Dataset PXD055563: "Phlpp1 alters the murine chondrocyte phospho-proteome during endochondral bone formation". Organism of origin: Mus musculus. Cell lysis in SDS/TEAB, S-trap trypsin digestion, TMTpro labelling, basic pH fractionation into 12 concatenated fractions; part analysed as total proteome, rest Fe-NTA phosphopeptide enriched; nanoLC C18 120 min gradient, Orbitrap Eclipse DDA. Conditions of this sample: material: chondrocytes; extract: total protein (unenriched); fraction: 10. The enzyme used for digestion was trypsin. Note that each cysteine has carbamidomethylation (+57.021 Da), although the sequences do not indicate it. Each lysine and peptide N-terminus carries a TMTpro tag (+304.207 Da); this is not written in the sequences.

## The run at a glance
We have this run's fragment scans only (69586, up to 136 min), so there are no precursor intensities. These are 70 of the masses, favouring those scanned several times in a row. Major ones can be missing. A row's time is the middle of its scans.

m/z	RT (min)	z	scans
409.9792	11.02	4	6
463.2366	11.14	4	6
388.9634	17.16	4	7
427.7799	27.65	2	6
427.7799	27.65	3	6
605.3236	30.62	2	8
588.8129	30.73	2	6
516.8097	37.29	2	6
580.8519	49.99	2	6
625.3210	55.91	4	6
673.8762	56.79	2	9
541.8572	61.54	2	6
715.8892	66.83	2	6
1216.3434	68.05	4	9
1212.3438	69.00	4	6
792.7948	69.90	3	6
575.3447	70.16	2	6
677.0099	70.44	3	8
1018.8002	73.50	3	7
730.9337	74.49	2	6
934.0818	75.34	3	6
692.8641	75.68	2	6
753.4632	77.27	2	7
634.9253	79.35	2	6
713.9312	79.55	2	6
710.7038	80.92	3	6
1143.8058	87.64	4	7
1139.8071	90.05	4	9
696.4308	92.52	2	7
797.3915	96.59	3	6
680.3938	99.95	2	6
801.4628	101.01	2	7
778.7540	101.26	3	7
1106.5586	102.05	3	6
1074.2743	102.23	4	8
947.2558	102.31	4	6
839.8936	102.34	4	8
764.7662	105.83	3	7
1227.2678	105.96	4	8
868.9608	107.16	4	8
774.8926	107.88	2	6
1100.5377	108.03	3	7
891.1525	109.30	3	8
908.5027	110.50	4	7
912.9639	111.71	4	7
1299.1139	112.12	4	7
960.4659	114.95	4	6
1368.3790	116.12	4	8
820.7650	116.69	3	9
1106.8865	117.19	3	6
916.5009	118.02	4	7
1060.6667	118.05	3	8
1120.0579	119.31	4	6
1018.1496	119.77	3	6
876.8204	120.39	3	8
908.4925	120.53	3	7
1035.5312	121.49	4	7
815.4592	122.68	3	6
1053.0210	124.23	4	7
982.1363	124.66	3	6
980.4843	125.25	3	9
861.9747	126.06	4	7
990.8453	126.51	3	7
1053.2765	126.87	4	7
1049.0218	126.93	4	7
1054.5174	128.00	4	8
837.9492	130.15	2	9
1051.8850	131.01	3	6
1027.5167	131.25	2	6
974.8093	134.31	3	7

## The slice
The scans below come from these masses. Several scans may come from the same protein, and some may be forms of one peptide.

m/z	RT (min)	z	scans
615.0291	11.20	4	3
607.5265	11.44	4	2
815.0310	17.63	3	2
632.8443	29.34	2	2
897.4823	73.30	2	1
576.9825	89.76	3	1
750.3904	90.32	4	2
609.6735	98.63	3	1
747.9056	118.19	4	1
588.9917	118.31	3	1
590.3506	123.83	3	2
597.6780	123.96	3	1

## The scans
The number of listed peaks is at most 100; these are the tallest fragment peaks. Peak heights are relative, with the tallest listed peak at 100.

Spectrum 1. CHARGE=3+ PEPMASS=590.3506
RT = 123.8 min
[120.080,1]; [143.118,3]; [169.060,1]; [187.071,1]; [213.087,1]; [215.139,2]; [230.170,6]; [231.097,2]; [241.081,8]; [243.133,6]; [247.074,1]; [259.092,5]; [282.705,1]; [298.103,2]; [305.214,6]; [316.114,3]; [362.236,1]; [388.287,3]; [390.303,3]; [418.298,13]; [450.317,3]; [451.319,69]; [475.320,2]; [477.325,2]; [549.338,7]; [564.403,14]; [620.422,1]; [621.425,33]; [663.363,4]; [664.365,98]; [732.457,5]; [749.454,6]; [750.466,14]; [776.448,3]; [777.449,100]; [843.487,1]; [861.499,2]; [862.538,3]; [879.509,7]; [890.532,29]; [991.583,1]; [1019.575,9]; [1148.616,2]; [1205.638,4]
What each peak is: {"451.319": "y1 +K", "564.403": "y2 +L", "282.705": "y2++", "621.425": "y3 +G", "750.466": "y4 +E", "879.509": "y5 +E", "418.298": "b1 +L", "549.338": "b2 +M", "664.365": "b3 +D", "777.449": "b4 +L", "890.532": "b5 +L", "1019.575": "b6 +E", "1148.616": "b7 +E", "1205.638": "b8 +G", "732.457": "y4-H2O", "861.499": "y5-H2O", "390.303": "a1", "749.454": "a4", "862.538": "a5", "991.583": "a6", "169.060": "EG-H2O internal", "187.071": "EG internal", "215.139": "LE-CO internal", "231.097": "EE-CO internal", "241.081": "EE-H2O internal", "243.133": "LE internal", "247.074": "MD internal", "259.092": "EE internal", "298.103": "EEG-H2O internal", "316.114": "EEG internal", "305.214": "tag ion"}
Assignment: LMDLLEEGLK
Confidence: 99%
Protein: Arginine--tRNA ligase, cytoplasmic (Rars1, Q9D0I9)

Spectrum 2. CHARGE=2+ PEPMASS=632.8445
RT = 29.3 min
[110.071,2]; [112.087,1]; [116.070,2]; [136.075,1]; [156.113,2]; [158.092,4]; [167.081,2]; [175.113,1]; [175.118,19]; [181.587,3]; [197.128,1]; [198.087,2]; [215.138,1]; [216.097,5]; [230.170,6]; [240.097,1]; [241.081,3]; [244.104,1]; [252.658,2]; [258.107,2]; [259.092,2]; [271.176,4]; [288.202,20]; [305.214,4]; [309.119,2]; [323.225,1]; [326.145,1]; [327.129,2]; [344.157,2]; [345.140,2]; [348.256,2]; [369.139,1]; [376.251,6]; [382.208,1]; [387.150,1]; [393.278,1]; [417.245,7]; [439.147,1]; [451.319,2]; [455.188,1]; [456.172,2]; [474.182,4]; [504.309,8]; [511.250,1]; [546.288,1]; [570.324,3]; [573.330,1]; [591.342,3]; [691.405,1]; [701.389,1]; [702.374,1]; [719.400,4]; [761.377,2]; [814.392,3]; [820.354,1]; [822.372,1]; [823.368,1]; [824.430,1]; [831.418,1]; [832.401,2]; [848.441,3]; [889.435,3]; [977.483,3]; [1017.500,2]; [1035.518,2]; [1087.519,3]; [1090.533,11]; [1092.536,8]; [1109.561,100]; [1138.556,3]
What each peak is: {"175.118": "y1 +R", "288.202": "y2 +I", "417.245": "y3 +E", "546.288": "y4 +E", "761.377": "y6 +SQ", "889.435": "y7 +Q", "376.251": "b1 +A", "504.309": "b2 +Q", "591.342": "b3 +S", "719.400": "b4 +Q", "848.441": "b5 +E", "977.483": "b6 +E", "158.092": "y1-NH3", "271.176": "y2-NH3", "573.330": "b3-H2O", "701.389": "b4-H2O", "702.374": "b4-NH3", "831.418": "b5-NH3", "348.256": "a1", "691.405": "a4", "326.145": "QSQ-H2O internal", "327.129": "SQE-H2O internal", "344.157": "QSQ internal", "345.140": "SQE internal", "369.139": "QEE-H2O internal", "387.150": "QEE internal", "474.182": "SQEE internal", "112.087": "imm R-NH3", "305.214": "tag ion"}
Assignment: AQSQEEIR
Confidence: 99%
Protein: Pericentrin (Pcnt, P48725)

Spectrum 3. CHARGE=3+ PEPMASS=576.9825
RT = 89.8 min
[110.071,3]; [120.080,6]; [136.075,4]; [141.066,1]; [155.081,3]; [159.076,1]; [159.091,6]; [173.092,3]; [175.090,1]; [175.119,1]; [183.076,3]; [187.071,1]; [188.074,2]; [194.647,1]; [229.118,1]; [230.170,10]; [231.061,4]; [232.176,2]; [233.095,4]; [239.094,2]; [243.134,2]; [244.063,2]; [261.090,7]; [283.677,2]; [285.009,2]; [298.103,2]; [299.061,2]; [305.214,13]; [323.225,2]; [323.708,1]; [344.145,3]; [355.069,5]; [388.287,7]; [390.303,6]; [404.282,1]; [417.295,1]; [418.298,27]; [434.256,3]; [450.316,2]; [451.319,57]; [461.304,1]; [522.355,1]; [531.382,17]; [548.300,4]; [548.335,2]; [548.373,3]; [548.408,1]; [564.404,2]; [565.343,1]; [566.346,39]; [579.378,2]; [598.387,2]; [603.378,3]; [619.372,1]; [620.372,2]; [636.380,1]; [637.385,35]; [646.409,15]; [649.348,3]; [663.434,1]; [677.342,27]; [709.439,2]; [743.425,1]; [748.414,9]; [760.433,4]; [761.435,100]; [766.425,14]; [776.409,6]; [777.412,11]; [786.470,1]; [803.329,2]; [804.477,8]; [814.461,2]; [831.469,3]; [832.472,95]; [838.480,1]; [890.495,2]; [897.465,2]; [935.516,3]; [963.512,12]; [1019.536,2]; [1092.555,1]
What each peak is: {"451.319": "y1 +K", "566.346": "y2 +D", "283.677": "y2++", "637.385": "y3 +A", "766.425": "y4 +E", "897.465": "y5 +M", "418.298": "b1 +L", "531.382": "b2 +L", "646.409": "b3 +D", "761.435": "b4 +D", "832.472": "b5 +A", "963.512": "b6 +M", "1092.555": "b7 +E", "548.335": "y2-H2O", "619.372": "y3-H2O", "748.414": "y4-H2O", "743.425": "b4-H2O", "814.461": "b5-H2O", "390.303": "a1", "804.477": "a5", "935.516": "a6", "159.076": "DA-CO internal", "187.071": "DA internal", "229.118": "LD internal", "231.061": "DD internal", "233.095": "ME-CO internal", "261.090": "ME internal", "344.145": "LDD internal", "305.214": "tag ion"}
Assignment: LLDDAMEADK
Confidence: 99%
Protein: Glyoxalase domain-containing protein 4 (Glod4, Q9CPV4)

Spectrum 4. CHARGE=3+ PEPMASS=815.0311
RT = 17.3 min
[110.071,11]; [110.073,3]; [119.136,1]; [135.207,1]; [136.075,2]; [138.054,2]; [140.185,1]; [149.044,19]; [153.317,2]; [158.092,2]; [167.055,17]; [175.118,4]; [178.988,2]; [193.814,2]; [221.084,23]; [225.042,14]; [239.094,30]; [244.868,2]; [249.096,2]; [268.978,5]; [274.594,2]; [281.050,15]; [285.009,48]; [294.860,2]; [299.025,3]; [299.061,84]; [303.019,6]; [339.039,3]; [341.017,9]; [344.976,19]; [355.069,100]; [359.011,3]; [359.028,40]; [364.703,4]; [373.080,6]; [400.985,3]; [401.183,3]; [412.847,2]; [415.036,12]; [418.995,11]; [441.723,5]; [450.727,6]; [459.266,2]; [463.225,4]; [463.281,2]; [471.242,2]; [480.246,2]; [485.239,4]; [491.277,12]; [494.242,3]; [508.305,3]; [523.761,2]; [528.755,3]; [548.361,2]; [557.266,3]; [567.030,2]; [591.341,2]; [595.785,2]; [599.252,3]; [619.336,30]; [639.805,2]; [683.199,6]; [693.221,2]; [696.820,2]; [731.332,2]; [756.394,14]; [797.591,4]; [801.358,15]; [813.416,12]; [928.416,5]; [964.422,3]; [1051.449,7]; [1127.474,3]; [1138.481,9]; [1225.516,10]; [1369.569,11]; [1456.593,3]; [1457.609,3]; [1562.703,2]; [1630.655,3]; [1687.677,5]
What each peak is: {"175.118": "y1 +R", "463.225": "y5", "801.358": "y8 +GQH[Oxidation]", "401.183": "y8++", "964.422": "y9 +Y", "1051.449": "y10 +S", "1138.481": "y11 +S", "1225.516": "y12 +S", "1369.569": "y14 +GS", "1456.593": "y15 +S", "1630.655": "y17 +SS", "1687.677": "y18 +G", "491.277": "b2 +GE", "619.336": "b3 +Q", "756.394": "b4 +H", "813.416": "b5 +G", "450.727": "b6++ +S", "494.242": "b7++ +S", "696.820": "b12++", "158.092": "y1-NH3", "599.252": "y6-NH3", "441.723": "b6-H2O++", "485.239": "b7-H2O++", "528.755": "b8-H2O++", "557.266": "b9-H2O++", "731.332": "b13-H2O++", "463.281": "a2", "591.341": "a3", "110.071": "imm H", "136.075": "imm Y", "1457.609": "y15 iso1"}
Assignment: GEQHGSSSGSSSSYGQH[Oxidation]GSGSR
Confidence: 75%
Protein: Hornerin (HRNR, Q86YZ3, Homo sapiens), a common contaminant, if the peptide is right

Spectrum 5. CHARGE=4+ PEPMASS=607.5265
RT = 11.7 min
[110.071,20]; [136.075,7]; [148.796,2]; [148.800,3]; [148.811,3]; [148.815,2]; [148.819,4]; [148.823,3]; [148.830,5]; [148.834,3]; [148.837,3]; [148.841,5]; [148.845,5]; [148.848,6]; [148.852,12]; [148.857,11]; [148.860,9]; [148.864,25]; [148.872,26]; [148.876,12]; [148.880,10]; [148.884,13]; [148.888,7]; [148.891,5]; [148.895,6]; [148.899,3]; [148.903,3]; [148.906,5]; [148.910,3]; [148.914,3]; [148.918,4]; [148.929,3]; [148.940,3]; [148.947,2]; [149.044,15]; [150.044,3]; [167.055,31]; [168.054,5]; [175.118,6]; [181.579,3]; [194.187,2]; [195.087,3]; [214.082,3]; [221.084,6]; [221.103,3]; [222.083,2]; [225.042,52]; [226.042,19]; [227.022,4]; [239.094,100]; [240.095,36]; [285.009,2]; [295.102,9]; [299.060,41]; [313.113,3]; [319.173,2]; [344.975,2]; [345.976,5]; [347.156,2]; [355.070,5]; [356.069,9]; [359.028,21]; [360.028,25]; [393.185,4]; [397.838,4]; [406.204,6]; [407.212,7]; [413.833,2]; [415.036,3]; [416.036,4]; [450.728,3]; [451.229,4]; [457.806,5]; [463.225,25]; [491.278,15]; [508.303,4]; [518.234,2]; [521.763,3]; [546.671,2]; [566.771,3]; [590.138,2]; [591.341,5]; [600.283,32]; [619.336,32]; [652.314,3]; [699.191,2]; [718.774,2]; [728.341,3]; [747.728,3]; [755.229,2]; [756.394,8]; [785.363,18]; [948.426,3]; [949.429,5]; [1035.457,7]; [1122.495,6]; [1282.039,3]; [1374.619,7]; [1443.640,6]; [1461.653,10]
What each peak is: {"175.118": "y1 +R", "319.173": "y3 +GS", "406.204": "y4 +S", "463.225": "y5 +G", "600.283": "y6 +H", "728.341": "y7 +Q", "785.363": "y8 +G", "393.185": "y8++", "948.426": "y9 +Y", "1035.457": "y10 +S", "518.234": "y10++", "1122.495": "y11 +S", "491.278": "b2 +GE", "619.336": "b3 +Q", "756.394": "b4 +H", "407.212": "b5++ +G", "450.728": "b6++ +S", "1374.619": "b12-H2O", "1461.653": "b13-H2O", "591.341": "a3", "110.071": "imm H", "136.075": "imm Y"}
Assignment: GEQHGSSSGSSSSYGQHGSGSR
Confidence: 99%
Protein: Hornerin (HRNR, Q86YZ3, Homo sapiens), a common contaminant

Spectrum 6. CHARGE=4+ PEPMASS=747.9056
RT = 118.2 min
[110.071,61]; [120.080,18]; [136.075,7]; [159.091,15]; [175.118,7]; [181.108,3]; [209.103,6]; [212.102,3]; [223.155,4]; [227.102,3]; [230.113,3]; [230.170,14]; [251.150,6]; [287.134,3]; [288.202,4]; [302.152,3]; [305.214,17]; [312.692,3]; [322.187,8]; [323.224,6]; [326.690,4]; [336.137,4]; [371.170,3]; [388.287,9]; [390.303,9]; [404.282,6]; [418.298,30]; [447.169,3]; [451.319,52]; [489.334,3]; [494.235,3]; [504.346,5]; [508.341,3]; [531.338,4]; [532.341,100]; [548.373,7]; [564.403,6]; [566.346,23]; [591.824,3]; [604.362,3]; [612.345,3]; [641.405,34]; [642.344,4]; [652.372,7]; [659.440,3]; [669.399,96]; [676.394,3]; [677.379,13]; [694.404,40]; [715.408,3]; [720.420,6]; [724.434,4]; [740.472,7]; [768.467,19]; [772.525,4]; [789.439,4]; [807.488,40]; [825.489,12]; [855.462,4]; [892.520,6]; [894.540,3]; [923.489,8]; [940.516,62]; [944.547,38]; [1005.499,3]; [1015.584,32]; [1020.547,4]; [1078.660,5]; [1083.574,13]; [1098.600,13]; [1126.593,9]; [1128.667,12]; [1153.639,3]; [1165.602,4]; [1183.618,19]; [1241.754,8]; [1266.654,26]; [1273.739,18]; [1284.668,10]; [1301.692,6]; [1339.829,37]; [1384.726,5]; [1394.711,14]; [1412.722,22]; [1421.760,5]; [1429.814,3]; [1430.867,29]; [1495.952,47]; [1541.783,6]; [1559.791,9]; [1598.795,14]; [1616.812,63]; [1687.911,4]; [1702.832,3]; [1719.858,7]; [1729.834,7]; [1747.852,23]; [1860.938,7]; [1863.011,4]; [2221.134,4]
What each peak is: {"451.319": "y1 +K", "566.346": "y2 +D", "694.404": "y3 +Q", "807.488": "y4 +L", "944.547": "y5 +H", "1015.584": "y6 +A", "1128.667": "y7 +I", "1241.754": "y8 +L", "1429.814": "y10 +GM", "715.408": "y10++", "1863.011": "y14", "2221.134": "y17 +GDW", "418.298": "b1 +L", "532.341": "b2 +N", "669.399": "b3 +H", "768.467": "b4 +V", "825.489": "b5 +G", "940.516": "b6 +D", "1126.593": "b7 +W", "1183.618": "b8 +G", "1284.668": "b9 +T", "1412.722": "b10 +Q", "1559.791": "b11 +F", "1616.812": "b12 +G", "1747.852": "b13 +M", "1860.938": "b14 +L", "676.394": "y3-H2O", "677.379": "y3-NH3", "1687.911": "y12-NH3", "652.372": "b3-NH3", "326.690": "b3-NH3++", "923.489": "b6-NH3", "1165.602": "b8-H2O", "1266.654": "b9-H2O", "1394.711": "b10-H2O", "1541.783": "b11-H2O", "1598.795": "b12-H2O", "1729.834": "b13-H2O", "390.303": "a1", "504.346": "a2", "641.405": "a3", "740.472": "a4", "1098.600": "a7", "1384.726": "a10", "1719.858": "a13", "181.108": "AH-CO internal", "209.103": "AH internal", "212.102": "TQ-H2O internal", "223.155": "HL-CO internal", "230.113": "TQ internal", "251.150": "HL internal", "287.134": "GTQ internal", "302.152": "GML internal", "322.187": "IAH internal", "336.137": "FGM internal", "494.235": "HLQD internal", "110.071": "imm H", "120.080": "imm F", "159.091": "imm W", "305.214": "tag ion"}
Assignment: LNHVGDWGTQFGMLIAHLQDK
Confidence: 99%
Protein: Arginine--tRNA ligase, cytoplasmic (Rars1, Q9D0I9)

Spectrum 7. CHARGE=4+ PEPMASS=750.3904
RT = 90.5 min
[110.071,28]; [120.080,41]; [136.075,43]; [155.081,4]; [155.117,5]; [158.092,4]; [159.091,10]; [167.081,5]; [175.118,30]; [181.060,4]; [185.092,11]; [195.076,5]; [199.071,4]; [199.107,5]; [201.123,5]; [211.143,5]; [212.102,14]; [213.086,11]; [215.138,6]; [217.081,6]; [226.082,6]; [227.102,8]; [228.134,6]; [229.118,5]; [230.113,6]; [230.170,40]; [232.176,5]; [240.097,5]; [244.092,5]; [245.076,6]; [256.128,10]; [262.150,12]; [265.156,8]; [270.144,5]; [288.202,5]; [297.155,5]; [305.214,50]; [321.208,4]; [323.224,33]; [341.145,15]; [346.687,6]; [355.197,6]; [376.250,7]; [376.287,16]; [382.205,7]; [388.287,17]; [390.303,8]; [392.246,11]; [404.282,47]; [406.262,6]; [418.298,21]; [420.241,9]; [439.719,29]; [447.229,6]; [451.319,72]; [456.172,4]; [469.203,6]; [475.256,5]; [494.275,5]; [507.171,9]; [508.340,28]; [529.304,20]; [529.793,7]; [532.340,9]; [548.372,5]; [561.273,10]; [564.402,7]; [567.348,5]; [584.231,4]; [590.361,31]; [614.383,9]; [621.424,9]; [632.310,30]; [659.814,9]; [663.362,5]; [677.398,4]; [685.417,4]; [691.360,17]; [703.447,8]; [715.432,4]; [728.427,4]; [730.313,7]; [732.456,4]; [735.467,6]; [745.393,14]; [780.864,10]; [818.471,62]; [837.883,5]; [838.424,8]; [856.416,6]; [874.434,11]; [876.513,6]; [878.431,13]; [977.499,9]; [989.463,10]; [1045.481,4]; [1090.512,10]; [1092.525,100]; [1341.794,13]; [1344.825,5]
What each peak is: {"451.319": "y1 +K", "508.340": "y2 +G", "621.424": "y3 +L", "735.467": "y4 +N", "392.246": "b1 +S", "529.304": "b2 +H", "265.156": "b2++", "346.687": "b3++ +Y", "382.205": "b4++ +A", "878.431": "b5 +D", "439.719": "b5++", "977.499": "b6 +V", "1092.525": "b7 +D", "659.814": "b9++ +PE", "780.864": "b11++ +NQ", "837.883": "b12++ +N", "745.393": "b4-H2O", "341.145": "PEN internal", "456.172": "DPEN internal", "469.203": "PENQ internal", "730.313": "PENQNF internal", "110.071": "imm H", "120.080": "imm F", "136.075": "imm Y", "305.214": "tag ion"}
Assignment: SHYADVDPENQNFLLESNLGK
Confidence: 99%
Protein: Sodium-coupled neutral amino acid symporter 2 (Slc38a2, Q8CFE6)

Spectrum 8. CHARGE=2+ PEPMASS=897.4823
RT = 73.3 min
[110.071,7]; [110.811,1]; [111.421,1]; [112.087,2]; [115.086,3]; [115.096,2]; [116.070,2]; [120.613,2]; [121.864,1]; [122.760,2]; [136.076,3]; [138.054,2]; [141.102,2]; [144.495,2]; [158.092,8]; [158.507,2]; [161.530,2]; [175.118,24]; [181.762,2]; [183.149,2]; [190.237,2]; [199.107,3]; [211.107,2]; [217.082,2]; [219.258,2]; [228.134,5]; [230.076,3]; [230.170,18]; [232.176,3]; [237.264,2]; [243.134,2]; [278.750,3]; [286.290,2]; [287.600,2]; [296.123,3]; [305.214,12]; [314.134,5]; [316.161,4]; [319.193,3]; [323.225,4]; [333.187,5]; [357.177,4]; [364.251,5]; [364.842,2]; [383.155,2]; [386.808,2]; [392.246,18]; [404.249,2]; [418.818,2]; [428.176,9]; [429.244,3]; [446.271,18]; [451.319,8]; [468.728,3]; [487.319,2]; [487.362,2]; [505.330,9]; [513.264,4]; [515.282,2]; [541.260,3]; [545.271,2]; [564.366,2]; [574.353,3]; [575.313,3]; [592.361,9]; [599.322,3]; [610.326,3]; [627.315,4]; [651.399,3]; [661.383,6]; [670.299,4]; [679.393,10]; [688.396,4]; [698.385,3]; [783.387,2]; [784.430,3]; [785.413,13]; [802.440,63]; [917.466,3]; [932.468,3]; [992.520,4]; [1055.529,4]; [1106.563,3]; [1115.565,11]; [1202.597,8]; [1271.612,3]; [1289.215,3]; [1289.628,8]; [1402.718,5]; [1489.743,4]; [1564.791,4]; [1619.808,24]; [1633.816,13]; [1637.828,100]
What each peak is: {"175.118": "y1 +R", "333.187": "y3 +SA", "446.271": "y4 +L", "575.313": "y5 +E", "688.396": "y6 +L", "802.440": "y7 +N", "917.466": "y8 +D", "1115.565": "y10 +PT", "1202.597": "y11 +S", "1289.628": "y12 +S", "1402.718": "y13 +L", "392.246": "b1 +S", "505.330": "b2 +L", "592.361": "b3 +S", "679.393": "b4 +S", "992.520": "b7 +PTD", "1106.563": "b8 +N", "158.092": "y1-NH3", "316.161": "y3-NH3", "429.244": "y4-NH3", "784.430": "y7-H2O", "785.413": "y7-NH3", "1271.612": "y12-H2O", "487.319": "b2-H2O", "574.353": "b3-H2O", "661.383": "b4-H2O", "364.251": "a1", "564.366": "a3", "651.399": "a4", "199.107": "PT internal", "217.082": "TD internal", "228.134": "NL internal", "230.076": "DN internal", "243.134": "LE internal", "296.123": "PTD-H2O internal", "314.134": "PTD internal", "357.177": "NLE internal", "428.176": "PTDN internal", "541.260": "PTDNL internal", "670.299": "PTDNLE internal", "112.087": "imm R-NH3", "305.214": "tag ion"}
Assignment: SLSSPTDNLELSAR
Confidence: 99%
Protein: ARF GTPase-activating protein GIT1 (Git1, Q68FF6)

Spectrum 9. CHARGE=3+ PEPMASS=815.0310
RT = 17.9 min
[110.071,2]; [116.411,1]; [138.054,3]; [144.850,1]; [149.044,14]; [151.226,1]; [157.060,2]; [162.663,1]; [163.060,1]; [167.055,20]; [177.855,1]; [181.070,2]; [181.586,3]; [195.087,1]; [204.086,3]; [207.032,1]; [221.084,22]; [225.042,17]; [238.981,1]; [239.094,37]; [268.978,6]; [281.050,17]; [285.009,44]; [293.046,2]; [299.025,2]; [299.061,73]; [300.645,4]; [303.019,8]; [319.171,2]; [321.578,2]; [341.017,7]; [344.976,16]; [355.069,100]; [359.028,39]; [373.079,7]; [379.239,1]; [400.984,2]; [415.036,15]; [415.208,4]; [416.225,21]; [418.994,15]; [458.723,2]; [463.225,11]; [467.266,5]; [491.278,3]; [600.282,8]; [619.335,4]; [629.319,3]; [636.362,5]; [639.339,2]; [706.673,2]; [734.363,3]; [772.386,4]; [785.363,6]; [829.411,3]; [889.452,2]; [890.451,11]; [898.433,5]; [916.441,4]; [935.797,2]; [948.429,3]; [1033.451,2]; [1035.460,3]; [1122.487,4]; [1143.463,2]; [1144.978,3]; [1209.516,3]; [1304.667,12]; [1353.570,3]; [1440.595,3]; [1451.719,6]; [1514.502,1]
What each peak is: {"319.171": "y3 +GSR", "463.225": "y5 +GS", "600.282": "y6 +H", "300.645": "y6++", "785.363": "y8 +GQ", "948.429": "y9 +Y", "1035.460": "y10 +S", "1122.487": "y11 +S", "1209.516": "y12 +S", "1353.570": "y14 +GS", "1440.595": "y15 +S", "491.278": "b2 +GE", "619.335": "b3 +Q", "772.386": "b4 +H[Oxidation]", "829.411": "b5 +G", "415.208": "b5++", "916.441": "b6 +S", "458.723": "b6++", "898.433": "b6-H2O", "110.071": "imm H"}
Assignment: GEQH[Oxidation]GSSSGSSSSYGQHGSGSR
Confidence: 40%
Protein: Hornerin (HRNR, Q86YZ3, Homo sapiens), a common contaminant, if the peptide is right

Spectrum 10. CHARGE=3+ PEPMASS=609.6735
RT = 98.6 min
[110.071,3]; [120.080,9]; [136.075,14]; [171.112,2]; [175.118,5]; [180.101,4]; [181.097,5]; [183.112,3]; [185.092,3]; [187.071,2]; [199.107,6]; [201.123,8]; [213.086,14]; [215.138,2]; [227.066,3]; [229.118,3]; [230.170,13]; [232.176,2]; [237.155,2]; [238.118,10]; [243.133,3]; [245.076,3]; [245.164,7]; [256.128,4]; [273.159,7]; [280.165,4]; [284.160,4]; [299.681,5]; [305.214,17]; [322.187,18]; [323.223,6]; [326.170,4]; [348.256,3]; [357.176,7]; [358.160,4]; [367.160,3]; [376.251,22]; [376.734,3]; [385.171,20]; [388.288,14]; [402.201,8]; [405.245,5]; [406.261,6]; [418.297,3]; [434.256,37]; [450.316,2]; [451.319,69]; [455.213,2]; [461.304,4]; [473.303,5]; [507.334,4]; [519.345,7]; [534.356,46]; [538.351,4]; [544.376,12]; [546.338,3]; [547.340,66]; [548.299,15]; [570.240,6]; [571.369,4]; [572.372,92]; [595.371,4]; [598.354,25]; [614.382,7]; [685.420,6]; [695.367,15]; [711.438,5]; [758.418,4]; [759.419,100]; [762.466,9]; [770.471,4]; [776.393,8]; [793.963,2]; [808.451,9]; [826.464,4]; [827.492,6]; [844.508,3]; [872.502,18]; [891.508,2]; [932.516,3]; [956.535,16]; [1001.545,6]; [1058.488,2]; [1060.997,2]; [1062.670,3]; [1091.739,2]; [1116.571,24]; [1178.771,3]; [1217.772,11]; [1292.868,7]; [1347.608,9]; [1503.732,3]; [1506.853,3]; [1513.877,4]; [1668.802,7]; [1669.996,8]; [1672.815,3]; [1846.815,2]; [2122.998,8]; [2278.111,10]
What each peak is: {"451.319": "y1 +K", "598.354": "y2 +M[Oxidation]", "299.681": "y2++", "711.438": "y3 +L", "826.464": "y4 +D", "434.256": "b1 +E", "547.340": "b2 +L", "759.419": "b4 +PD", "872.502": "b5 +L", "1001.545": "b6 +E", "1116.571": "b7 +D", "534.356": "y2-CH4SO", "762.466": "y4-CH4SO", "808.451": "y4-H2O", "891.508": "y5-CH4SO", "406.261": "a1", "519.345": "a2", "844.508": "a5", "326.170": "LPD internal", "358.160": "DLE internal", "455.213": "PDLE internal", "570.240": "PDLED internal", "305.214": "tag ion"}
Assignment: ELPDLEDLM[Oxidation]K
Confidence: 99%
Protein: Glyoxalase domain-containing protein 4 (Glod4, Q9CPV4)

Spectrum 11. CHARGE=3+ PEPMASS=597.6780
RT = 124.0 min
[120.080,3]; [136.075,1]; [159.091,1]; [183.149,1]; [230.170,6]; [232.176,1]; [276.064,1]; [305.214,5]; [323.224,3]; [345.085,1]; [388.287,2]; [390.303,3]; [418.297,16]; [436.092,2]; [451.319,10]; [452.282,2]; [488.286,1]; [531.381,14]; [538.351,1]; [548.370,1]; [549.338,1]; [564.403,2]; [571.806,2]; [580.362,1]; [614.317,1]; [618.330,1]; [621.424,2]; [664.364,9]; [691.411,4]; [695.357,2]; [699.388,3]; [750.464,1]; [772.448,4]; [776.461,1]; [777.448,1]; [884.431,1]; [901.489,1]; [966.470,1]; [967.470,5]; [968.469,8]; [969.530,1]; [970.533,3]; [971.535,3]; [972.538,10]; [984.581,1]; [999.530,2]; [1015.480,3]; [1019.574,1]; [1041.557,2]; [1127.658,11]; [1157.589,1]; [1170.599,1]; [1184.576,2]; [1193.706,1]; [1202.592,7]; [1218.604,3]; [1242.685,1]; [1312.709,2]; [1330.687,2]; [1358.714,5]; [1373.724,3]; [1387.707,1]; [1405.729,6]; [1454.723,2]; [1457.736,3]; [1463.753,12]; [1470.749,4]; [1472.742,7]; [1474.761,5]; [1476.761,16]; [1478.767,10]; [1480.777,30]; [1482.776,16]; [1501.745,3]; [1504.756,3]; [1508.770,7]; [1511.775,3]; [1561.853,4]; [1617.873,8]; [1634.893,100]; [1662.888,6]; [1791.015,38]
What each peak is: {"451.319": "y1 +K", "564.403": "y2 +L", "621.424": "y3 +G", "772.448": "y4 +E[Cation:Na]", "901.489": "y5 +E", "1127.658": "y7 +LL", "1242.685": "y8 +D", "1373.724": "y9 +M", "418.297": "b1 +L", "549.338": "b2 +M", "664.364": "b3 +D", "777.448": "b4 +L", "1019.574": "b6 +LE", "1170.599": "b7 +E[Cation:Na]", "390.303": "a1", "1791.015": "precursor", "305.214": "tag ion"}
Assignment: LMDLLEEGLK, carrying a sodium ion in place of a proton (+21.982 Da) at an undetermined site
Confidence: 40%
Protein: Arginine--tRNA ligase, cytoplasmic (Rars1, Q9D0I9), if the peptide is right

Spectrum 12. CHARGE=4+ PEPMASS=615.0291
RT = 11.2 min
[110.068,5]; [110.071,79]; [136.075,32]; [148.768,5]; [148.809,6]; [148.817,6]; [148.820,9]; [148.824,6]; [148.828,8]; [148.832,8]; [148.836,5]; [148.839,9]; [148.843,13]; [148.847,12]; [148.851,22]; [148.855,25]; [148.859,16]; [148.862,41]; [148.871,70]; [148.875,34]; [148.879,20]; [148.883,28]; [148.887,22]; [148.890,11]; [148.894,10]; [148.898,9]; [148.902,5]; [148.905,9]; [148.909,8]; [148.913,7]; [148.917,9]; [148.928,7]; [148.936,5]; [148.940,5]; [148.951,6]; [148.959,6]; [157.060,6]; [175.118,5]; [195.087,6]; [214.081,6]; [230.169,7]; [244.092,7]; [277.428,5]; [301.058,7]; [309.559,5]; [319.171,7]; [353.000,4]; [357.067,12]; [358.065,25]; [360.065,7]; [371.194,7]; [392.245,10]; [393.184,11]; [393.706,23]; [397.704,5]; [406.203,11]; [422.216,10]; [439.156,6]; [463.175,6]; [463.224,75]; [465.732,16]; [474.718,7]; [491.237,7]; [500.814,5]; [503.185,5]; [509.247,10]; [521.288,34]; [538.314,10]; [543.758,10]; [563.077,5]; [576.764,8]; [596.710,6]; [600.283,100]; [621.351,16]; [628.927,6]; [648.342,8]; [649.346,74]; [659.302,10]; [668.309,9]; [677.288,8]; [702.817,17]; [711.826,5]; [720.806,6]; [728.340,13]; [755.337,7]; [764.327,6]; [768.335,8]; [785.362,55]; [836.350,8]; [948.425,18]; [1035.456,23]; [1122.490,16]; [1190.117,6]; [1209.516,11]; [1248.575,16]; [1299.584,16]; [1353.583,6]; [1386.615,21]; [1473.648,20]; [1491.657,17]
What each peak is: {"175.118": "y1 +R", "319.171": "y3 +GS", "406.203": "y4 +S", "463.224": "y5 +G", "600.283": "y6 +H", "728.340": "y7 +Q", "785.362": "y8 +G", "393.184": "y8++", "948.425": "y9 +Y", "474.718": "y9++", "1035.456": "y10 +S", "1122.490": "y11 +S", "1209.516": "y12 +S", "1353.583": "y14 +GS", "677.288": "y14++", "720.806": "y15++ +S", "764.327": "y16++ +S", "836.350": "y18++ +GS", "392.245": "b1 +S", "521.288": "b2 +E", "649.346": "b3 +Q", "393.706": "b4++ +H", "422.216": "b5++ +G", "465.732": "b6++ +S", "509.247": "b7++ +S", "1248.575": "b10 +SGS", "668.309": "b11++ +S", "711.826": "b12++ +S", "755.337": "b13++ +S", "768.335": "y8-NH3", "543.758": "b8-H2O++", "659.302": "b11-H2O++", "702.817": "b12-H2O++", "1491.657": "b13-H2O", "621.351": "a3", "195.087": "HG internal", "110.071": "imm H", "136.075": "imm Y"}
Assignment: SEQHGSSSGSSSSYGQHGSGSR
Confidence: 99%
Protein: Hornerin (HRNR, Q86YZ3, Homo sapiens), a common contaminant

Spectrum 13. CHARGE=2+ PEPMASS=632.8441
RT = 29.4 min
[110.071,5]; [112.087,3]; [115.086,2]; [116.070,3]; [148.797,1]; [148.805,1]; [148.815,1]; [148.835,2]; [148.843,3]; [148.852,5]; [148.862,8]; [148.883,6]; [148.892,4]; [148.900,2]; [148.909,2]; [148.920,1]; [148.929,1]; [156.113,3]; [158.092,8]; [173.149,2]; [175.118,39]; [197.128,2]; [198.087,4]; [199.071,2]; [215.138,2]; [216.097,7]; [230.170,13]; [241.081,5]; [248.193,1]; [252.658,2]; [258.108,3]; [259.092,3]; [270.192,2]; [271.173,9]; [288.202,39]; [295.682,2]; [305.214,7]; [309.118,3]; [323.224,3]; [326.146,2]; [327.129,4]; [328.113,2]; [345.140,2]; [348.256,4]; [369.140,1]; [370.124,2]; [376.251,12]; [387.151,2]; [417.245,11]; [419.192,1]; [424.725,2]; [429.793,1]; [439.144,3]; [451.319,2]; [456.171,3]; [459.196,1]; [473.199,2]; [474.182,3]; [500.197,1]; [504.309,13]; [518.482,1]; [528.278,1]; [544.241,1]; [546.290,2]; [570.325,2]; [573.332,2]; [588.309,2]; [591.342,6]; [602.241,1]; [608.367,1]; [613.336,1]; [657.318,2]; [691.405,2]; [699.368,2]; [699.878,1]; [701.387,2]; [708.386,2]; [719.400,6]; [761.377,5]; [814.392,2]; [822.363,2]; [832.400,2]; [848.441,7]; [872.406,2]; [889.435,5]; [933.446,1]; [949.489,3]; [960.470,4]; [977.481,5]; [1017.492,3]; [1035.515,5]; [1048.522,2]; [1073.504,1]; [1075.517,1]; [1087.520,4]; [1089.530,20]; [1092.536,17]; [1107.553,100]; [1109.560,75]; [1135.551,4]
Same precursor as scan 2 and at about the same time. Recurring here: scan 2's b5, b6, y1, y2, y3, y4, y6 and y7.
What each peak is: {"175.118": "y1 +R", "288.202": "y2 +I", "417.245": "y3 +E", "546.290": "y4 +E", "761.377": "y6 +SQ", "889.435": "y7 +Q", "376.251": "b1 +A", "504.309": "b2 +Q", "591.342": "b3 +S", "719.400": "b4 +Q", "848.441": "b5 +E", "977.481": "b6 +E", "158.092": "y1-NH3", "270.192": "y2-H2O", "271.173": "y2-NH3", "528.278": "y4-H2O", "657.318": "y5-NH3", "872.406": "y7-NH3", "573.332": "b3-H2O", "701.387": "b4-H2O", "348.256": "a1", "691.405": "a4", "949.489": "a6", "327.129": "SQE-H2O internal", "345.140": "SQE internal", "369.140": "QEE-H2O internal", "387.151": "QEE internal", "473.199": "QSQE internal", "474.182": "SQEE internal", "112.087": "imm R-NH3", "305.214": "tag ion"}
Assignment: AQSQEEIR
Confidence: 99%
Protein: Pericentrin (Pcnt, P48725)

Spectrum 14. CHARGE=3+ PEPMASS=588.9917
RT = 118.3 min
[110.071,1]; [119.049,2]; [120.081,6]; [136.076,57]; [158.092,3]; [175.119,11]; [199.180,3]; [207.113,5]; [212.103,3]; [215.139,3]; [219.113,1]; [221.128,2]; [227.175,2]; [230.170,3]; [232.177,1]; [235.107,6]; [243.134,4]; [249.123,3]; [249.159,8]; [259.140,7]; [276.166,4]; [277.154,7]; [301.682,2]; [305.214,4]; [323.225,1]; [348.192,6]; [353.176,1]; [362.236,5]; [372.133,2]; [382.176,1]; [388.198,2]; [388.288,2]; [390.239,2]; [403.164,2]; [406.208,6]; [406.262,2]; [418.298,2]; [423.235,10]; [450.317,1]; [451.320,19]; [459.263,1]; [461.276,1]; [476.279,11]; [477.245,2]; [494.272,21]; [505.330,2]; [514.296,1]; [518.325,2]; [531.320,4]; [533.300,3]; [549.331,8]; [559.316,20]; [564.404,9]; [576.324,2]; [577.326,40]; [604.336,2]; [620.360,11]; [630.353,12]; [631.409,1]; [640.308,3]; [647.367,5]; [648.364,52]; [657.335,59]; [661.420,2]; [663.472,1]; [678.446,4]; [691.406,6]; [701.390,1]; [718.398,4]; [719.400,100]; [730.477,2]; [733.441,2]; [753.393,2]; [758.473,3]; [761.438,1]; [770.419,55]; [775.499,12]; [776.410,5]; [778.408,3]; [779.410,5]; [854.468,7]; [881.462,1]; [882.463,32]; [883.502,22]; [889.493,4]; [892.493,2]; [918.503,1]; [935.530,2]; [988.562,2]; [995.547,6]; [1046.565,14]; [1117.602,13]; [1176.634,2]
What each peak is: {"175.119": "y1 +R", "276.166": "y2 +T", "423.235": "y3 +F", "494.272": "y4 +A", "657.335": "y5 +Y", "770.419": "y6 +L", "883.502": "y7 +L", "1046.565": "y8 +Y", "1117.602": "y9 +A", "362.236": "b1 +G", "476.279": "b2 +N", "577.326": "b3 +T", "648.364": "b4 +A", "719.400": "b5 +A", "882.463": "b6 +Y", "995.547": "b7 +L", "158.092": "y1-NH3", "259.140": "y2-NH3", "406.208": "y3-NH3", "477.245": "y4-NH3", "640.308": "y5-NH3", "753.393": "y6-NH3", "630.353": "b4-H2O", "701.390": "b5-H2O", "549.331": "a3", "691.406": "a5", "854.468": "a6", "199.180": "LL-CO internal", "207.113": "AY-CO internal", "219.113": "AF internal", "221.128": "FT-CO internal", "227.175": "LL internal", "235.107": "AY internal", "249.123": "FT internal", "249.159": "YL-CO internal", "277.154": "YL internal", "348.192": "AYL internal", "382.176": "YAF internal", "390.239": "YLL internal", "461.276": "AYLL internal", "120.081": "imm F", "136.076": "imm Y", "305.214": "tag ion"}
Assignment: GNTAAYLLYAFTR
Confidence: 99%
Protein: Arginine--tRNA ligase, cytoplasmic (Rars1, Q9D0I9)

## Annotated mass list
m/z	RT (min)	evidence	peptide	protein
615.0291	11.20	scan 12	SEQHGSSSGSSSSYGQHGSGSR	HRNR of Homo sapiens, a contaminant
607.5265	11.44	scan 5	GEQHGSSSGSSSSYGQHGSGSR	HRNR of Homo sapiens, a contaminant
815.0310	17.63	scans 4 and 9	GEQHGSSSGSSSSYGQH[Oxidation]GSGSR (uncertain)	HRNR of Homo sapiens, a contaminant, if the peptide is right
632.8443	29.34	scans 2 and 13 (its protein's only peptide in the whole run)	AQSQEEIR	Pcnt (rests on one peptide)
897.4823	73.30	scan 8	SLSSPTDNLELSAR	Git1
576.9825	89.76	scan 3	LLDDAMEADK	Glod4
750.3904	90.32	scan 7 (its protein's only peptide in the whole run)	SHYADVDPENQNFLLESNLGK	Slc38a2 (rests on one peptide)
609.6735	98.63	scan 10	ELPDLEDLM[Oxidation]K	Glod4
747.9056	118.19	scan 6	LNHVGDWGTQFGMLIAHLQDK	Rars1
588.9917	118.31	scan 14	GNTAAYLLYAFTR	Rars1
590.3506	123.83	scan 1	LMDLLEEGLK	Rars1
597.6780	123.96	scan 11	LMDLLEEGLK plus a sodium ion in place of a proton (+21.982 Da), site not determined (only a guess)	Rars1, if the peptide is right

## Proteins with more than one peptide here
- Scans 1, 6 and 14: 3 peptides of Arginine--tRNA ligase, cytoplasmic (Rars1, Q9D0I9). These scans cover residues 235-255, 462-471 and 528-540 of its 660 residues. Scan 11 may belong here too.
- Scans 3 and 10: 2 peptides of Glyoxalase domain-containing protein 4 (Glod4, Q9CPV4). These scans cover residues 210-219 and 274-283 of its 298 residues.
- Scans 5 and 12: 2 peptides of Hornerin (HRNR, Q86YZ3, Homo sapiens), a common contaminant. These scans cover residues 970-991 and 1910-1931 of its 2850 residues. Scans 4 and 9 may belong here too.